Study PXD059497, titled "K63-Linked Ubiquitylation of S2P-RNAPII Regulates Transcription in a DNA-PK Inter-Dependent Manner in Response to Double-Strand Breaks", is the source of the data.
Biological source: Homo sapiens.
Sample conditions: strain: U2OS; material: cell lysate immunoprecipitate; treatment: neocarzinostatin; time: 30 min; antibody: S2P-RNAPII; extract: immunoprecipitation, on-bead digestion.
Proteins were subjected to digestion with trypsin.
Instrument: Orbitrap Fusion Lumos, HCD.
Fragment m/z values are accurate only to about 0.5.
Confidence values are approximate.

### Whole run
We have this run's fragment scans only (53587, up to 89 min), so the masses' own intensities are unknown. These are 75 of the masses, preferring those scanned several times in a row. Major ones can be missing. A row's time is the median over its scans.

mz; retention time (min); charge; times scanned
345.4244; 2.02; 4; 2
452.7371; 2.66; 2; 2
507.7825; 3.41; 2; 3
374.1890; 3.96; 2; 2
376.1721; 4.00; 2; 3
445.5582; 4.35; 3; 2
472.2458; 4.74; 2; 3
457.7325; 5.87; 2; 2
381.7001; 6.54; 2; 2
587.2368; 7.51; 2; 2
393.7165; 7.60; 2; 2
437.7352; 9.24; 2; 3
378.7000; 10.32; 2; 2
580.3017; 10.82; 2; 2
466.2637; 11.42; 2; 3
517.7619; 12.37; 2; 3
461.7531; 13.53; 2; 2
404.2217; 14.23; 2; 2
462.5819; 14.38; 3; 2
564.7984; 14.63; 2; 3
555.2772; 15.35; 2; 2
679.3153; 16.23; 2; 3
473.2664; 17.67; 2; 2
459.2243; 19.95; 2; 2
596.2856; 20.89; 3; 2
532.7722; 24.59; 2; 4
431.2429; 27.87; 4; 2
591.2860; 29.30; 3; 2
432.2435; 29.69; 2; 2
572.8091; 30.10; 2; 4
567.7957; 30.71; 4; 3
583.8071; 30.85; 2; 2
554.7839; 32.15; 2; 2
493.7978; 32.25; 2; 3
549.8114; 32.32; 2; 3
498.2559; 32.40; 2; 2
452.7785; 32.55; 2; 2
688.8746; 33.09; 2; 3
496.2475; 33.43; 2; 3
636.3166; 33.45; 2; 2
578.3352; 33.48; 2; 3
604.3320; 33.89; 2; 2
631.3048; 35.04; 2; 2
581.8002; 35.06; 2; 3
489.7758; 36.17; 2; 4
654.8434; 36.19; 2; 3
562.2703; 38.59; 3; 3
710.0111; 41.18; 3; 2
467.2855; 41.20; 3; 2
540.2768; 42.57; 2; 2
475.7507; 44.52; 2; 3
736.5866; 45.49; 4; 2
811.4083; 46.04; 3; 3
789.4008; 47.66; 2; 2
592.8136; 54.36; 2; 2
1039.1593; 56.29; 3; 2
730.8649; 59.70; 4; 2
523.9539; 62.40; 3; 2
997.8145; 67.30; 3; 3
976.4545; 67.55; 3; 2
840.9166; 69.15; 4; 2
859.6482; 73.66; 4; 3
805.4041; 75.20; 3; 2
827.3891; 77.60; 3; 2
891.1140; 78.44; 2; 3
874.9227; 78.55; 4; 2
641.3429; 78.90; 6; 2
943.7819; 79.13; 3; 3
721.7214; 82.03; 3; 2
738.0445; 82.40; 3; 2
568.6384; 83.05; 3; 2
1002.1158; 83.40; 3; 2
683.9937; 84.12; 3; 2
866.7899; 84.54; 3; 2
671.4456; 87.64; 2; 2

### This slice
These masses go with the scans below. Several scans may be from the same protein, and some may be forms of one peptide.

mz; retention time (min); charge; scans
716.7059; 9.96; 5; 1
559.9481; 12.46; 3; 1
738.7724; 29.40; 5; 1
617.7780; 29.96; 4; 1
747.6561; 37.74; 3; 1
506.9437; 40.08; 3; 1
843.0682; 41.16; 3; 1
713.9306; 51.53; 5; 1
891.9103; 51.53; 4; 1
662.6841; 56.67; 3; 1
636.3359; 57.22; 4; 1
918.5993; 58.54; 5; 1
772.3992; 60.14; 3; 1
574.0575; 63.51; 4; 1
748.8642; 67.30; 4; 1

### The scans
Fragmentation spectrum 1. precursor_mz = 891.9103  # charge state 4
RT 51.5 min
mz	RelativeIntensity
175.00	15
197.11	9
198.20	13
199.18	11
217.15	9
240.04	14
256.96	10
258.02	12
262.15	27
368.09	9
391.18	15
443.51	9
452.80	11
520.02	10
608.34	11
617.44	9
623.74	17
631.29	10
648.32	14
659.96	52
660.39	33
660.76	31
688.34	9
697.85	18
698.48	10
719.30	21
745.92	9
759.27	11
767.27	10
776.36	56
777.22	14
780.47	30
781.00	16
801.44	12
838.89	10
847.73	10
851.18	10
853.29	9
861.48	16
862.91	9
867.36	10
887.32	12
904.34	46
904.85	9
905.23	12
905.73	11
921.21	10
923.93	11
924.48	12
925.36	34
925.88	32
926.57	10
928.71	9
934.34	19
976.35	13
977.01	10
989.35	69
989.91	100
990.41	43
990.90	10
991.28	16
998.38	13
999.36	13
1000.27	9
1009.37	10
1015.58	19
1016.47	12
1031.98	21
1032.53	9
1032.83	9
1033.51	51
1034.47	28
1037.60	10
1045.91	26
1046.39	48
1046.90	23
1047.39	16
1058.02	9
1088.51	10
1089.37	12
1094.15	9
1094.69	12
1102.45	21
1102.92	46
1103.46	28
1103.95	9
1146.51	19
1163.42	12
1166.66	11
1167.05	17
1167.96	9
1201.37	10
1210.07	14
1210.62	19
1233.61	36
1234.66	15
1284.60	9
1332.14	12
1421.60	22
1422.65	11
Peptide candidates:
- LMAEREYGSC(cam)SHHYQQLLQSLEQGAQEESR, secure
Fragment ions:
- 175.00: y1+
- 217.15: a2+
- 262.15: y2+
- 391.18: y3+
- 617.44: y11++ or b15+++
- 631.29: y5-NH3+
- 648.32: y5+
- 659.96: b16+++
- 719.30: y6+
- 776.36: y7+
- 777.22: y7+ isotope
- 861.48: b14++
- 904.34: y8+
- 925.36: b15++
- 989.91: b16++
- 1033.51: y9+
- 1034.47: y9+ isotope
- 1046.39: b17++
- 1102.92: b18++
- 1146.51: y10+
- 1166.66: b19++
- 1210.07: b20++
- 1233.61: y11+
- 1234.66: y11+ isotope
- 1284.60: b11+
- 1421.60: b12+
- 1422.65: b12+ isotope

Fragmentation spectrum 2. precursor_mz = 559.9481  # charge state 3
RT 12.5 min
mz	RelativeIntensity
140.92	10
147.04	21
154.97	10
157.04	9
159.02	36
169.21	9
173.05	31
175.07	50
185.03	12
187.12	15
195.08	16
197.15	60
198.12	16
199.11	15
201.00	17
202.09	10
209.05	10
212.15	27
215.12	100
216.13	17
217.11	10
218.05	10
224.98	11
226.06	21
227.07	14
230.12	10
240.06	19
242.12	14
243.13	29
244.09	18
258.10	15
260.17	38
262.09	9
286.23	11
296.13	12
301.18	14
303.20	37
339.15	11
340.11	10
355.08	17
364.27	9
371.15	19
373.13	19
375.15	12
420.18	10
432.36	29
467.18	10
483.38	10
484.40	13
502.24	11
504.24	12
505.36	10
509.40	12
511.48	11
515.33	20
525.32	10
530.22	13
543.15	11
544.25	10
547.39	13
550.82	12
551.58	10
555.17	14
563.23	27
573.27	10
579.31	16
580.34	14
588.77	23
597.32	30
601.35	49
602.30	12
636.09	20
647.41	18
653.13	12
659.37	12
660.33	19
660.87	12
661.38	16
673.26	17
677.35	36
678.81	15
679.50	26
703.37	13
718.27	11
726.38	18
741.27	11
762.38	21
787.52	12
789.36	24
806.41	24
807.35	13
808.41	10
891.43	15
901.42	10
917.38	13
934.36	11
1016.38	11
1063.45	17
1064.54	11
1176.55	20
Peptide candidates:
- ELMKLEQENMEKR, secure
Fragment ions:
- 175.07: y1+
- 215.12: a2+
- 243.13: b2+
- 286.23: y2-NH3+
- 303.20: y2+
- 432.36: y3+
- 502.24: b4+
- 563.23: y4+
- 588.77: y9++
- 597.32: b5-H2O+
- 659.37: y5-H2O+
- 660.33: y5-NH3+
- 677.35: y5+
- 718.27: y11++
- 726.38: b6-H2O+
- 806.41: y6+
- 807.35: y6+ isotope
- 934.36: y7+
- 1063.45: y8+
- 1064.54: y8+ isotope
- 1176.55: y9+

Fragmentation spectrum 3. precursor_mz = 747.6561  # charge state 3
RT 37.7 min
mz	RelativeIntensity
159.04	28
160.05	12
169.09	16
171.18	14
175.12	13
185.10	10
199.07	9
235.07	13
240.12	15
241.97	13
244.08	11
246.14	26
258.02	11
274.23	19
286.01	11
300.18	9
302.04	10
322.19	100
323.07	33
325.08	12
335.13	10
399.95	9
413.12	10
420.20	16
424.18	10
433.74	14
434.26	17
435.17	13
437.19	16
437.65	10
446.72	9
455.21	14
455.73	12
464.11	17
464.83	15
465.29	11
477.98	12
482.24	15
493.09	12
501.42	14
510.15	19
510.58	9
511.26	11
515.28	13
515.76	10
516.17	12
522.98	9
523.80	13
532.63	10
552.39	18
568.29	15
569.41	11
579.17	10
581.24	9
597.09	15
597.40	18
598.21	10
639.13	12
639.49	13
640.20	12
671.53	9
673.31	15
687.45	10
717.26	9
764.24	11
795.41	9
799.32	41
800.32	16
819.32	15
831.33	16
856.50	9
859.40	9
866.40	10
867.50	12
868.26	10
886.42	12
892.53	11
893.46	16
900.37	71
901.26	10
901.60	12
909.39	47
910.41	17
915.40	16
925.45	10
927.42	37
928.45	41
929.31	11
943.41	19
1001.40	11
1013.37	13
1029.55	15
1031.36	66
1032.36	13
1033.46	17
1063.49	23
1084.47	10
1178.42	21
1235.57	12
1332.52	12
Peptide candidates:
- C(cam)IVHSPTNPGFMTC(cam)SDDFR, secure
Fragment ions:
- 175.12: y1+
- 246.14: a2+
- 322.19: y2+
- 420.20: y3-NH3+
- 437.19: y3+
- 455.21: b8++
- 482.24: a4+
- 510.15: b4+
- 639.13: y5+
- 671.53: b12++
- 795.41: b7+
- 799.32: y6+
- 800.32: y6+ isotope
- 866.40: y15++
- 900.37: y7+
- 901.26: y7+ isotope
- 909.39: b8+
- 910.41: b8+ isotope
- 1013.37: y8-H2O+
- 1031.36: y8+
- 1032.36: y8+ isotope
- 1063.49: b10+
- 1178.42: y9+
- 1235.57: y10+
- 1332.52: y11+

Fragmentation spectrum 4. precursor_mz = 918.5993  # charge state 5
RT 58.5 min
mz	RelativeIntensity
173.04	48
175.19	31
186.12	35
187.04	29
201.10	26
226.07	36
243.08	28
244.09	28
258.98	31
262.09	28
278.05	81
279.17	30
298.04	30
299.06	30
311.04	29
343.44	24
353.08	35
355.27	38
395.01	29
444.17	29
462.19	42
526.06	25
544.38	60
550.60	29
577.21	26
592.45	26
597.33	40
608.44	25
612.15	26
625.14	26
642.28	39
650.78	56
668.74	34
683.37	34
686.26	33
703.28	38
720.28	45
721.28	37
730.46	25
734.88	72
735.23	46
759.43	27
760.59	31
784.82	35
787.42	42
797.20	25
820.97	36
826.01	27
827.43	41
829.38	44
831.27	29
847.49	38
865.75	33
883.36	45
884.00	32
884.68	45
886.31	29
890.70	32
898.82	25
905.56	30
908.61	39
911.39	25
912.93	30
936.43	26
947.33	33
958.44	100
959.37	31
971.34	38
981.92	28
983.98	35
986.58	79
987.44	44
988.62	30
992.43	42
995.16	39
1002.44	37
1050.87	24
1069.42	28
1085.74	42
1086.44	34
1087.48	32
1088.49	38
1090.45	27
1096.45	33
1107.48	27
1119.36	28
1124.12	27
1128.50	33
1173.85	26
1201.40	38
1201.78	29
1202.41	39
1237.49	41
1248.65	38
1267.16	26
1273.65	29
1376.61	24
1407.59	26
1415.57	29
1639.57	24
Peptide candidates:
- ERTPESEEENVEWETNRDDSDNGDINYDYVHELSLEMK as its M+2 isotope, favoured
- ERTPESEEENVEWETNRDDSDN(deam)GDINYDYVHELSLEMK as its M+1 isotope, outside chance
Fragment ions under the best match:
- 243.08: b4++
- 278.05: y2+
- 544.38: b9++
- 625.14: y10++
- 650.78: b11++
- 720.28: y6+
- 829.38: b7+
- 958.44: b8+
- 959.37: b8+ isotope
- 986.58: y8+
- 987.44: y8+ isotope
- 1069.42: b9-H2O+
- 1085.74: y9+
- 1173.85: b19++
- 1201.40: b10+ or b30+++
- 1248.65: y10+

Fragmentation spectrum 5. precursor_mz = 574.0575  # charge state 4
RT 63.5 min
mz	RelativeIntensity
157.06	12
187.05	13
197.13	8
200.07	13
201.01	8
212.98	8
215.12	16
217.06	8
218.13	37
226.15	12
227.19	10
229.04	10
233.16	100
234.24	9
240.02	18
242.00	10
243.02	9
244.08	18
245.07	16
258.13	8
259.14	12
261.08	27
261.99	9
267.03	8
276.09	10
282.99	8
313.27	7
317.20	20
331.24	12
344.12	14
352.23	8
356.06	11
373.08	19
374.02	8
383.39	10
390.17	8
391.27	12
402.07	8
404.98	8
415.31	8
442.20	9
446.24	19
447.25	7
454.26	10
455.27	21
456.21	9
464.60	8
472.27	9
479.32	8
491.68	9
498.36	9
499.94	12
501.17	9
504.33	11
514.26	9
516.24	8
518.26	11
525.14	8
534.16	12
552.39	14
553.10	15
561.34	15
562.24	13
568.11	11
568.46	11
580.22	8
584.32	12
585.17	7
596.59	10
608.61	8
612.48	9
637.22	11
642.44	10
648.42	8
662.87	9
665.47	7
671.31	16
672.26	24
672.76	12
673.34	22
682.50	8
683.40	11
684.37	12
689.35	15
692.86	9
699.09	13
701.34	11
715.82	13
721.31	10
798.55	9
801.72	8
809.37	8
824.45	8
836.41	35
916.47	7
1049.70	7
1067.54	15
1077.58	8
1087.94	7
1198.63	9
Peptide candidates:
- FIEQEKAKLEQLFQDEVAK, secure
Fragment ions:
- 218.13: y2+
- 233.16: a2+
- 261.08: b2+
- 317.20: y3+
- 390.17: b3+
- 446.24: y4+
- 447.25: y4+ isotope
- 518.26: b4+
- 561.34: y5+
- 671.31: y6-H2O+
- 672.26: y6-NH3+
- 689.35: y6+
- 824.45: y14++
- 836.41: y7+
- 1077.58: y9+
- 1198.63: b10-H2O+

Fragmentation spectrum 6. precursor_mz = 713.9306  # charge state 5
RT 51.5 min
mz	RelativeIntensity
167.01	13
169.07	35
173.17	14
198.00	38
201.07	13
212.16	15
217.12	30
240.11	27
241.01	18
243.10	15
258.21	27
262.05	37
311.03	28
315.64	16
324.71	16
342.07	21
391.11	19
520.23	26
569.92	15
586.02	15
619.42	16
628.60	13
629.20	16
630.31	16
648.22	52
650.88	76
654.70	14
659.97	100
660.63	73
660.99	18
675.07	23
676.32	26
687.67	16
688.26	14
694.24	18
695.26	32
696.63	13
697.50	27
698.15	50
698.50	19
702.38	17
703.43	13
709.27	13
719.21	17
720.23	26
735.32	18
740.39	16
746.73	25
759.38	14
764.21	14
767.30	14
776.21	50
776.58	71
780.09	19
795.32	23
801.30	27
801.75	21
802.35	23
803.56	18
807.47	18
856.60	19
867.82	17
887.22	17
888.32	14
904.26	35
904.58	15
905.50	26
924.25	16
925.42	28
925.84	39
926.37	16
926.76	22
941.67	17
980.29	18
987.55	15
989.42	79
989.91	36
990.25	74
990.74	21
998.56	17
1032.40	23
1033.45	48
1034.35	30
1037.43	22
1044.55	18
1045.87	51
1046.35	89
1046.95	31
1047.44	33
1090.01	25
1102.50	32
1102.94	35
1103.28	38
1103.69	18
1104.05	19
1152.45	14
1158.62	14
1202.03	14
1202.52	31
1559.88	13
Peptide candidates:
- LMAEREYGSC(cam)SHHYQQLLQSLEQGAQEESR as its M+1 isotope, secure
Fragment ions:
- 217.12: a2+
- 262.05: y2+
- 324.71: y5++
- 391.11: y3+
- 520.23: y4+
- 648.22: y5+
- 659.97: b16+++
- 719.21: y6+
- 776.21: y7+
- 780.09: b13++
- 904.26: y8+
- 925.84: b15++
- 989.42: b16++
- 1033.45: y9+
- 1034.35: y9+ isotope
- 1037.43: b9+
- 1046.35: b17++
- 1102.94: b18++

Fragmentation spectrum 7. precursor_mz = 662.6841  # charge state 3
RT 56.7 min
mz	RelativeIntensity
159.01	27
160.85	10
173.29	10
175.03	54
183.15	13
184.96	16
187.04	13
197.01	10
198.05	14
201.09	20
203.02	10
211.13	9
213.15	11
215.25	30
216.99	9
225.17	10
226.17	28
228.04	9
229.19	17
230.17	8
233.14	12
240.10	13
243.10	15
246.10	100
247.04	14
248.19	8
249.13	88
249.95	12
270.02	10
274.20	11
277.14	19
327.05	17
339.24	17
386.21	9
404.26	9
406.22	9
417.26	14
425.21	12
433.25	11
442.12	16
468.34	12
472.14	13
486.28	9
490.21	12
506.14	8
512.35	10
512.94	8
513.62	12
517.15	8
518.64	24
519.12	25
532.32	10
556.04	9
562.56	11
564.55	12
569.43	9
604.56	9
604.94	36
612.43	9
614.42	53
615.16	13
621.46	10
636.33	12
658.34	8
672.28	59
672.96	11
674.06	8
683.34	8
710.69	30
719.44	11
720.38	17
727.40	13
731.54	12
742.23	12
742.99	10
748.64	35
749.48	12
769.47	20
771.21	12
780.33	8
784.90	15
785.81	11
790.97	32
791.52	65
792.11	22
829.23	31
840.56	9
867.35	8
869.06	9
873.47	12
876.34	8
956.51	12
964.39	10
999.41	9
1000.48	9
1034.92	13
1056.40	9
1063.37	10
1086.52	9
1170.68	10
Peptide candidates:
- C(cam)ITDPQTGLC(cam)LLPLKEK, probable
Fragment ions:
- 246.10: a2+
- 274.20: b2+
- 404.26: y3+
- 472.14: b4-H2O+
- 490.21: b4+
- 517.15: y4+
- 614.42: y5+
- 636.33: y11++
- 727.40: y6+
- 748.64: y13++
- 840.56: y7+
- 873.47: b8+
- 1170.68: y10+

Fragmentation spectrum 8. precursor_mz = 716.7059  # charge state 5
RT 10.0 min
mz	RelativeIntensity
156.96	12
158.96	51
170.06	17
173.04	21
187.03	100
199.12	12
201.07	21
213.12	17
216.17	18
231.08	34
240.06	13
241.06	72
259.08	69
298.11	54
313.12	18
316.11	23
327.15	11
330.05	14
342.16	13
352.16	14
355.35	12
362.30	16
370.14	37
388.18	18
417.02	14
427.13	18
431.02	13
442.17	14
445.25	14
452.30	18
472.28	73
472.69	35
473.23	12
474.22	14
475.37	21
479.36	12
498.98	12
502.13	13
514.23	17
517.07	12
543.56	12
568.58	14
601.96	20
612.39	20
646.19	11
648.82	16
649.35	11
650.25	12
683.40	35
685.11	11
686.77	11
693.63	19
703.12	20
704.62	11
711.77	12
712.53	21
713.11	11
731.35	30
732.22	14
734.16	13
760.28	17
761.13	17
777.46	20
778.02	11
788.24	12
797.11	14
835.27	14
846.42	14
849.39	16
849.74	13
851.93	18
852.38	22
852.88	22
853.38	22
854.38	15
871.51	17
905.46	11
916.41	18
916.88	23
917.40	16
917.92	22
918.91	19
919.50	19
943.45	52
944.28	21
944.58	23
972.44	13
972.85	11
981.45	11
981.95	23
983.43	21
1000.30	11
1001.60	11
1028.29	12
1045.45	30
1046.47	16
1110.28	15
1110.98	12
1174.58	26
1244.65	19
Peptide candidates:
- AEQGSEEEGEGEEEEEEGGESKADDPYAHLSKK, secure
Fragment ions:
- 173.04: a2+
- 201.07: b2+
- 362.30: y3+
- 472.28: y8++
- 475.37: y4+
- 612.39: y5+
- 683.40: y6+
- 731.35: b7+
- 732.22: b7+ isotope
- 846.42: y7+
- 851.93: y16++
- 916.41: y17++
- 943.45: y8+
- 944.28: y8+ isotope
- 1045.45: y19++
- 1110.28: y20++
- 1174.58: y21++
- 1244.65: y11+

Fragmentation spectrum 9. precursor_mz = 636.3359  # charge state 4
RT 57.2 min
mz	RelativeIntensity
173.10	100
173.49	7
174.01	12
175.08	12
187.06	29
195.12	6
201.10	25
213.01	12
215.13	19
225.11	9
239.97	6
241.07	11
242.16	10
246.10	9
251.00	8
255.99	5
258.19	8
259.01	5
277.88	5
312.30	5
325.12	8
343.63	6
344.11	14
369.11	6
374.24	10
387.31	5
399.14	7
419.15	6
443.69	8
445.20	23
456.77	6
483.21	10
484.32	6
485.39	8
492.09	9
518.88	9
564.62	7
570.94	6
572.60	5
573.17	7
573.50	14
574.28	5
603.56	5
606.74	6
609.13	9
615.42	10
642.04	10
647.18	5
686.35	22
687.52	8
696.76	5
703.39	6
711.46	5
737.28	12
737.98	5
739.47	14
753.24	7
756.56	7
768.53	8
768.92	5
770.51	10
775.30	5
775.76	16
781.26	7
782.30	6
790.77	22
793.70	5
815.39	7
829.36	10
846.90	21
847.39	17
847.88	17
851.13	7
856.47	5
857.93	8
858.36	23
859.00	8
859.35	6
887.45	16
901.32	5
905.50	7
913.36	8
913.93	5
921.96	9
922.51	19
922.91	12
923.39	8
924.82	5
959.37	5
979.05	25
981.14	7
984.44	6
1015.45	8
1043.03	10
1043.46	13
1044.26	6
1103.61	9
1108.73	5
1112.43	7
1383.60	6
Peptide candidates:
- SIQEELQQLRQSSEAEIQAKAR, secure
Fragment ions:
- 173.10: a2+
- 175.08: y1+
- 201.10: b2+
- 246.10: y2+
- 374.24: y3+
- 443.69: y8++
- 445.20: y4+
- 492.09: y13+++
- 686.35: y6+
- 687.52: y6+ isotope
- 737.28: y13++
- 815.39: y7+
- 829.36: b14++
- 858.36: y15++
- 921.96: y16++
- 1015.45: y9+
- 1043.46: y18++

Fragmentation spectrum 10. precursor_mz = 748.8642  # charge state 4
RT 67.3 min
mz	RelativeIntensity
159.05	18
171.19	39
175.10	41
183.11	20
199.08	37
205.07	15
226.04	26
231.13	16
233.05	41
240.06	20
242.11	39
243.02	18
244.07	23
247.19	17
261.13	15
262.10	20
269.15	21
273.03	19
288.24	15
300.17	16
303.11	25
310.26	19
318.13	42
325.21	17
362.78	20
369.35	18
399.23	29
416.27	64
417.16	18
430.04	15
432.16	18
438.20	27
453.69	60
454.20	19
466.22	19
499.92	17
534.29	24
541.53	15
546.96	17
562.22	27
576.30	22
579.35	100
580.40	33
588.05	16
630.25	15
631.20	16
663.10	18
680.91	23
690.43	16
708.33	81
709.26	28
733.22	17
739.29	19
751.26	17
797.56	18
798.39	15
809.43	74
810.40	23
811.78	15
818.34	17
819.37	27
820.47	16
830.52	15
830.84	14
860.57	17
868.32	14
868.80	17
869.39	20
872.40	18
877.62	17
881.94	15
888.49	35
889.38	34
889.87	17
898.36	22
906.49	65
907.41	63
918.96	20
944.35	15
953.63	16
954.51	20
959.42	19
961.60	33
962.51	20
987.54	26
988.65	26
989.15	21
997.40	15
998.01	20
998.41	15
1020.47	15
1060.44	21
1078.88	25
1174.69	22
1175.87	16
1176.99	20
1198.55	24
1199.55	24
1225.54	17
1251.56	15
Peptide candidates:
- IGFFNQQYAEQLRMEETPTEYLQR as its M+1 isotope, secure
Fragment ions:
- 171.19: b2+
- 175.10: y1+
- 300.17: b3-H2O+
- 303.11: y2+
- 318.13: b3+
- 399.23: y3-NH3+
- 416.27: y3+
- 417.16: y3+ isotope
- 453.69: y7++
- 579.35: y4+
- 580.40: y4+ isotope
- 708.33: y5+
- 709.26: y5+ isotope
- 809.43: y6+
- 810.40: y6+ isotope
- 888.49: y7-H2O+ or y14-H2O++
- 906.49: y7+
- 997.40: y16++
- 998.41: b8+
- 1198.55: b10+

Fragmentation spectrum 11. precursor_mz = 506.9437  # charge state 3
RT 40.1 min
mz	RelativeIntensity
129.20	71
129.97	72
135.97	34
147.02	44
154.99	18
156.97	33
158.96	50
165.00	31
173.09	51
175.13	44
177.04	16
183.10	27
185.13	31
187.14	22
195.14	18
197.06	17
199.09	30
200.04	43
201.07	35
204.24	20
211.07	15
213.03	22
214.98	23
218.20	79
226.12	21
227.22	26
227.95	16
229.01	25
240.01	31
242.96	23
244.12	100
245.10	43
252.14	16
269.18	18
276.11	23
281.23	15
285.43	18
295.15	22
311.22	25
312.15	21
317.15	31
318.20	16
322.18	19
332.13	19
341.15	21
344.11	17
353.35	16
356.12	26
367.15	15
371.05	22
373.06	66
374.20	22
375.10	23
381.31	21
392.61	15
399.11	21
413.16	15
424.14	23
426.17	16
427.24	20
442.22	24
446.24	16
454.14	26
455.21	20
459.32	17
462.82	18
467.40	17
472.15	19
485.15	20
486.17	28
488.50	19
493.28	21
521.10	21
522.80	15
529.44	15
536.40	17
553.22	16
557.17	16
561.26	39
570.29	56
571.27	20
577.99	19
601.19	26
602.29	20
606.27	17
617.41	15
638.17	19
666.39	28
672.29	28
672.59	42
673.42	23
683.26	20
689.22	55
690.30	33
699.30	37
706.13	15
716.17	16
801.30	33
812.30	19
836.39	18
Against scan 5, this peptide measures about 774.39 Da lighter. Shared peaks include that scan's y2+, y3+, y4+, y5+, y6+ and y7+.
Peptide candidates:
- AKLEQLFQDEVAK, secure
Fragment ions:
- 147.02: y1+
- 156.97: b3++
- 183.10: b2-NH3+
- 200.04: b2+
- 218.20: y2+
- 295.15: b3-H2O+
- 317.15: y3+
- 442.22: b4+
- 446.24: y4+
- 553.22: b5-NH3+
- 561.26: y5+
- 570.29: b5+
- 571.27: b5+ isotope
- 683.26: b6+
- 689.22: y6+
- 836.39: y7+

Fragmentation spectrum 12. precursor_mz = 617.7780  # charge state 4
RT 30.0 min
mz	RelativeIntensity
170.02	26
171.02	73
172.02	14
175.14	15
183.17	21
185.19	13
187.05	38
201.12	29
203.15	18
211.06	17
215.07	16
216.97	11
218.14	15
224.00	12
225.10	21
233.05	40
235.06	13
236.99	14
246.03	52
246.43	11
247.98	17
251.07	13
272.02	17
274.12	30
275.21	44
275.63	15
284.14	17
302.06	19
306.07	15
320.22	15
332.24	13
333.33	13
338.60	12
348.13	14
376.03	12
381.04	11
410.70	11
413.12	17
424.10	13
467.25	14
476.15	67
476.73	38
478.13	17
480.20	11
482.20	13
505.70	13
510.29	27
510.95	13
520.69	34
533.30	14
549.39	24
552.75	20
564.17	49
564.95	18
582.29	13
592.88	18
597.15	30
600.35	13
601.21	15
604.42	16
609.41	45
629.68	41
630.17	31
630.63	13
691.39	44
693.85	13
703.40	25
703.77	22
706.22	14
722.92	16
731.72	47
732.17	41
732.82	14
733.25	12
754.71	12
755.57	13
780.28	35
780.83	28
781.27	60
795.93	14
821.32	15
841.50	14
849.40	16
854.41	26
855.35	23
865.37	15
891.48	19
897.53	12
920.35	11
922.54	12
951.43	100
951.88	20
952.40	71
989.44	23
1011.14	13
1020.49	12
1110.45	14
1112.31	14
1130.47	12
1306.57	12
Against scan 3, this peptide measures about 227.14 Da heavier. Recurring here: that scan's b4+ and y1+. Shifted by that mass: scan 3's y2+ to 549.39 (y4+ here).
Peptide candidates:
- C(cam)IVHSPTNPGFMTC(cam)SDDFRAR, secure
Fragment ions:
- 175.14: y1+
- 246.03: y2+ or a2+
- 274.12: b2+
- 275.21: y4++
- 510.29: b4+
- 520.69: y13+++
- 549.39: y4+
- 564.17: y9++
- 597.15: b5+
- 629.68: y10++
- 703.40: y11++
- 731.72: y12++
- 780.28: y13++
- 951.43: b17-H2O++
- 989.44: b9-NH3+
- 1110.45: y9-NH3+

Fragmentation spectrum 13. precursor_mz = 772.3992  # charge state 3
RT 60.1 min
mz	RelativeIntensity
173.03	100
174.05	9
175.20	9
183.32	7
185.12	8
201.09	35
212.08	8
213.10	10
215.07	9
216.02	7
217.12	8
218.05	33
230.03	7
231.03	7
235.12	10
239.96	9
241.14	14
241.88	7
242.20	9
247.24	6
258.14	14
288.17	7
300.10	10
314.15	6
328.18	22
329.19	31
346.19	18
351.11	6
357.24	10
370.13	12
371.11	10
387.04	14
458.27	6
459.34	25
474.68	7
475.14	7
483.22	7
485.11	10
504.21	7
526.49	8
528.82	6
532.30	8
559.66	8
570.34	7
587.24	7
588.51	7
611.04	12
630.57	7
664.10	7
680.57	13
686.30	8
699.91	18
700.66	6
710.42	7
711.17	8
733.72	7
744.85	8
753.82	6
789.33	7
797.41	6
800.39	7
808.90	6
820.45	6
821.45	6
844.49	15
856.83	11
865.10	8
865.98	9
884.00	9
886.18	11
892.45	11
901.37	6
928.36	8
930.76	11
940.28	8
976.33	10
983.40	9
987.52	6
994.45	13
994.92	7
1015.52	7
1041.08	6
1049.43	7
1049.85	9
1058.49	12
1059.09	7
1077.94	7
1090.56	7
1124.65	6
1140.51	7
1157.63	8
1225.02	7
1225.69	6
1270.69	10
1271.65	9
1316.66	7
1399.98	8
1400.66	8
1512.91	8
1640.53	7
Compared with scan 9, this peptide measures about 227.14 Da lighter. The peaks in common include that scan's b2+. Shifted by that mass, divided by the ion's charge: that scan's y4+ to 218.05 (y2+ here), y6+ to 459.34 (y4+ here), y15++ to 744.85 (y13++ here).
Peptide candidates:
- SIQEELQQLRQSSEAEIQAK, secure
Fragment ions:
- 173.03: a2+
- 201.09: b2+
- 218.05: y2+
- 328.18: y3-H2O+
- 329.19: b3+
- 346.19: y3+
- 458.27: b4+
- 459.34: y4+
- 587.24: b5+
- 680.57: y12++
- 744.85: y13++
- 865.10: y15++
- 994.45: y17++
- 1058.49: y18++
- 1090.56: y10+
- 1225.69: b10+

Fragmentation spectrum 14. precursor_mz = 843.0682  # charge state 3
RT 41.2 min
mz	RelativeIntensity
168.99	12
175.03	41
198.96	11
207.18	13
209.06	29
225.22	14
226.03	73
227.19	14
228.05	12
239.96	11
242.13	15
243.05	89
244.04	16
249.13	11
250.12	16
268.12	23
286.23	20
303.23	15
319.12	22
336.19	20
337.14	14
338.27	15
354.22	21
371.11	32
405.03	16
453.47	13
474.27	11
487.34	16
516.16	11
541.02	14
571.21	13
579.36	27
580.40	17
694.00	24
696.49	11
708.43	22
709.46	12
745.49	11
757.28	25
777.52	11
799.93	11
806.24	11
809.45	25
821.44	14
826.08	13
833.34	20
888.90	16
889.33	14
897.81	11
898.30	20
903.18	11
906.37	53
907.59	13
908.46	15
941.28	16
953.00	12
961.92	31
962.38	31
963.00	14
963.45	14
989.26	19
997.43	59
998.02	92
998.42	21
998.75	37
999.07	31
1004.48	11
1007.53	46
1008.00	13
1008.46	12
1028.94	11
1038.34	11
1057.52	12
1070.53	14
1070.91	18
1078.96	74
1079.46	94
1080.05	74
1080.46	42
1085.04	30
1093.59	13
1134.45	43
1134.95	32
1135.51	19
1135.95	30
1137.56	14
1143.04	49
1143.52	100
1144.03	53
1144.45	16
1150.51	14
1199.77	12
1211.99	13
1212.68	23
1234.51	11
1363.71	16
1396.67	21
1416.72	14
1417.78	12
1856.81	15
Peptide candidates:
- NQQYAEQLRMEETPTEYLQR, secure
Fragment ions:
- 175.03: y1+
- 226.03: b2-NH3+
- 243.05: b2+
- 303.23: y2+ or b5++
- 371.11: b3+
- 516.16: b4-H2O+
- 579.36: y4+
- 696.49: b11++
- 708.43: y5+
- 709.46: y5+ isotope
- 809.45: y6+
- 833.34: y13++
- 906.37: y7+
- 962.38: y15++
- 997.43: y16++
- 1007.53: y8+
- 1079.46: y17++
- 1143.52: y18++
- 1396.67: y11+

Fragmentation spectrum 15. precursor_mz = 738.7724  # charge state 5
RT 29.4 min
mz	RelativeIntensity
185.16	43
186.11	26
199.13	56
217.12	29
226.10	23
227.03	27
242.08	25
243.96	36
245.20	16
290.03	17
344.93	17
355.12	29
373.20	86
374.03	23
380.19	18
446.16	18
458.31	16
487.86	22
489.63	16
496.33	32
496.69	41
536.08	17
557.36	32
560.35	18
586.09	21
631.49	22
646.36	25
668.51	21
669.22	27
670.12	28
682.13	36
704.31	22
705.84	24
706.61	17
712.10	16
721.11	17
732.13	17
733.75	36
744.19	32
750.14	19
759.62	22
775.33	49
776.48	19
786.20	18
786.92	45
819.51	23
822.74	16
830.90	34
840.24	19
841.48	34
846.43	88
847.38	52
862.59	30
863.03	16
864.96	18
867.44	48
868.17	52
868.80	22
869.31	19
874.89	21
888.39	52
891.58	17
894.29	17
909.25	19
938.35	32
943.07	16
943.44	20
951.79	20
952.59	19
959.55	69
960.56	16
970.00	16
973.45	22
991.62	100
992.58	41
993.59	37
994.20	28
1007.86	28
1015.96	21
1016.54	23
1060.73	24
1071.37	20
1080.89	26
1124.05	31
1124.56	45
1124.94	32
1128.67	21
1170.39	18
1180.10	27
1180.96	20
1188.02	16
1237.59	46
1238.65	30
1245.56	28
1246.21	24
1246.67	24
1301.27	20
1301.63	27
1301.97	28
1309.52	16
Peptide candidates:
- TKGGNVFAALIQDQSEEEEEEEKHPPKPAKPEK, secure
Fragment ions:
- 373.20: y3+
- 374.03: y3+ isotope
- 458.31: b5+
- 496.33: y9++
- 557.36: b6+
- 704.31: b7+
- 775.33: b8+
- 776.48: b8+ isotope
- 830.90: b16++ or y21+++
- 846.43: b9+
- 847.38: b9+ isotope
- 951.79: y16++
- 959.55: b10+ or b18++
- 991.62: y9+
- 992.58: y9+ isotope
- 1015.96: y17++
- 1124.05: y19++
- 1128.67: y10+
- 1188.02: y20++
- 1245.56: y21++
- 1309.52: y22++

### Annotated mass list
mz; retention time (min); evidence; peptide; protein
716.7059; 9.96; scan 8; AEQGSEEEGEGEEEEEEGGESKADDPYAHLSKK; ABCF1
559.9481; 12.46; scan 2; ELMKLEQENMEKR; ZC3H13
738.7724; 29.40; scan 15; TKGGNVFAALIQDQSEEEEEEEKHPPKPAKPEK; ABCF1
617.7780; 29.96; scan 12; C(cam)IVHSPTNPGFMTC(cam)SDDFRAR; CSTF1
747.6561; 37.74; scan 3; C(cam)IVHSPTNPGFMTC(cam)SDDFR; CSTF1
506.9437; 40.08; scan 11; AKLEQLFQDEVAK; PLEC
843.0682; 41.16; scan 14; NQQYAEQLRMEETPTEYLQR; ABCF1
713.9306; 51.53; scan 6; LMAEREYGSC(cam)SHHYQQLLQSLEQGAQEESR as its M+1 isotope; PLEC
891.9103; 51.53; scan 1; LMAEREYGSC(cam)SHHYQQLLQSLEQGAQEESR; PLEC
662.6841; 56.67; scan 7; C(cam)ITDPQTGLC(cam)LLPLKEK; PLEC
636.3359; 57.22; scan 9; SIQEELQQLRQSSEAEIQAKAR; PLEC
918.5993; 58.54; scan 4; ERTPESEEENVEWETNRDDSDNGDINYDYVHELSLEMK as its M+2 isotope (uncertain); ZC3H13
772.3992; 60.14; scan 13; SIQEELQQLRQSSEAEIQAK; PLEC
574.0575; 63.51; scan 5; FIEQEKAKLEQLFQDEVAK; PLEC
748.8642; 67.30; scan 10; IGFFNQQYAEQLRMEETPTEYLQR as its M+1 isotope; ABCF1

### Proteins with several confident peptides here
- Scans 1, 5, 6, 7, 9, 11 and 13: 6 peptides of Plectin (PLEC, Q15149). These scans cover residues 1089-1118, 1554-1575, 2645-2663 and 4245-4261 of its 4684 residues.
- Scans 2 and 4: 2 peptides of Zinc finger CCCH domain-containing protein 13 (ZC3H13, Q5T200). These scans cover residues 132-169 and 176-188 of its 1668 residues.
- Scans 3 and 12: 2 peptides of Cleavage stimulation factor subunit 1 (CSTF1, Q05048). These scans cover residues 402-422 of its 431 residues.
- Scans 8, 10, 14 and 15: 4 peptides of ATP-binding cassette sub-family F member 1 (ABCF1, Q8NE71). These scans cover residues 126-158, 224-256 and 690-713 of its 845 residues.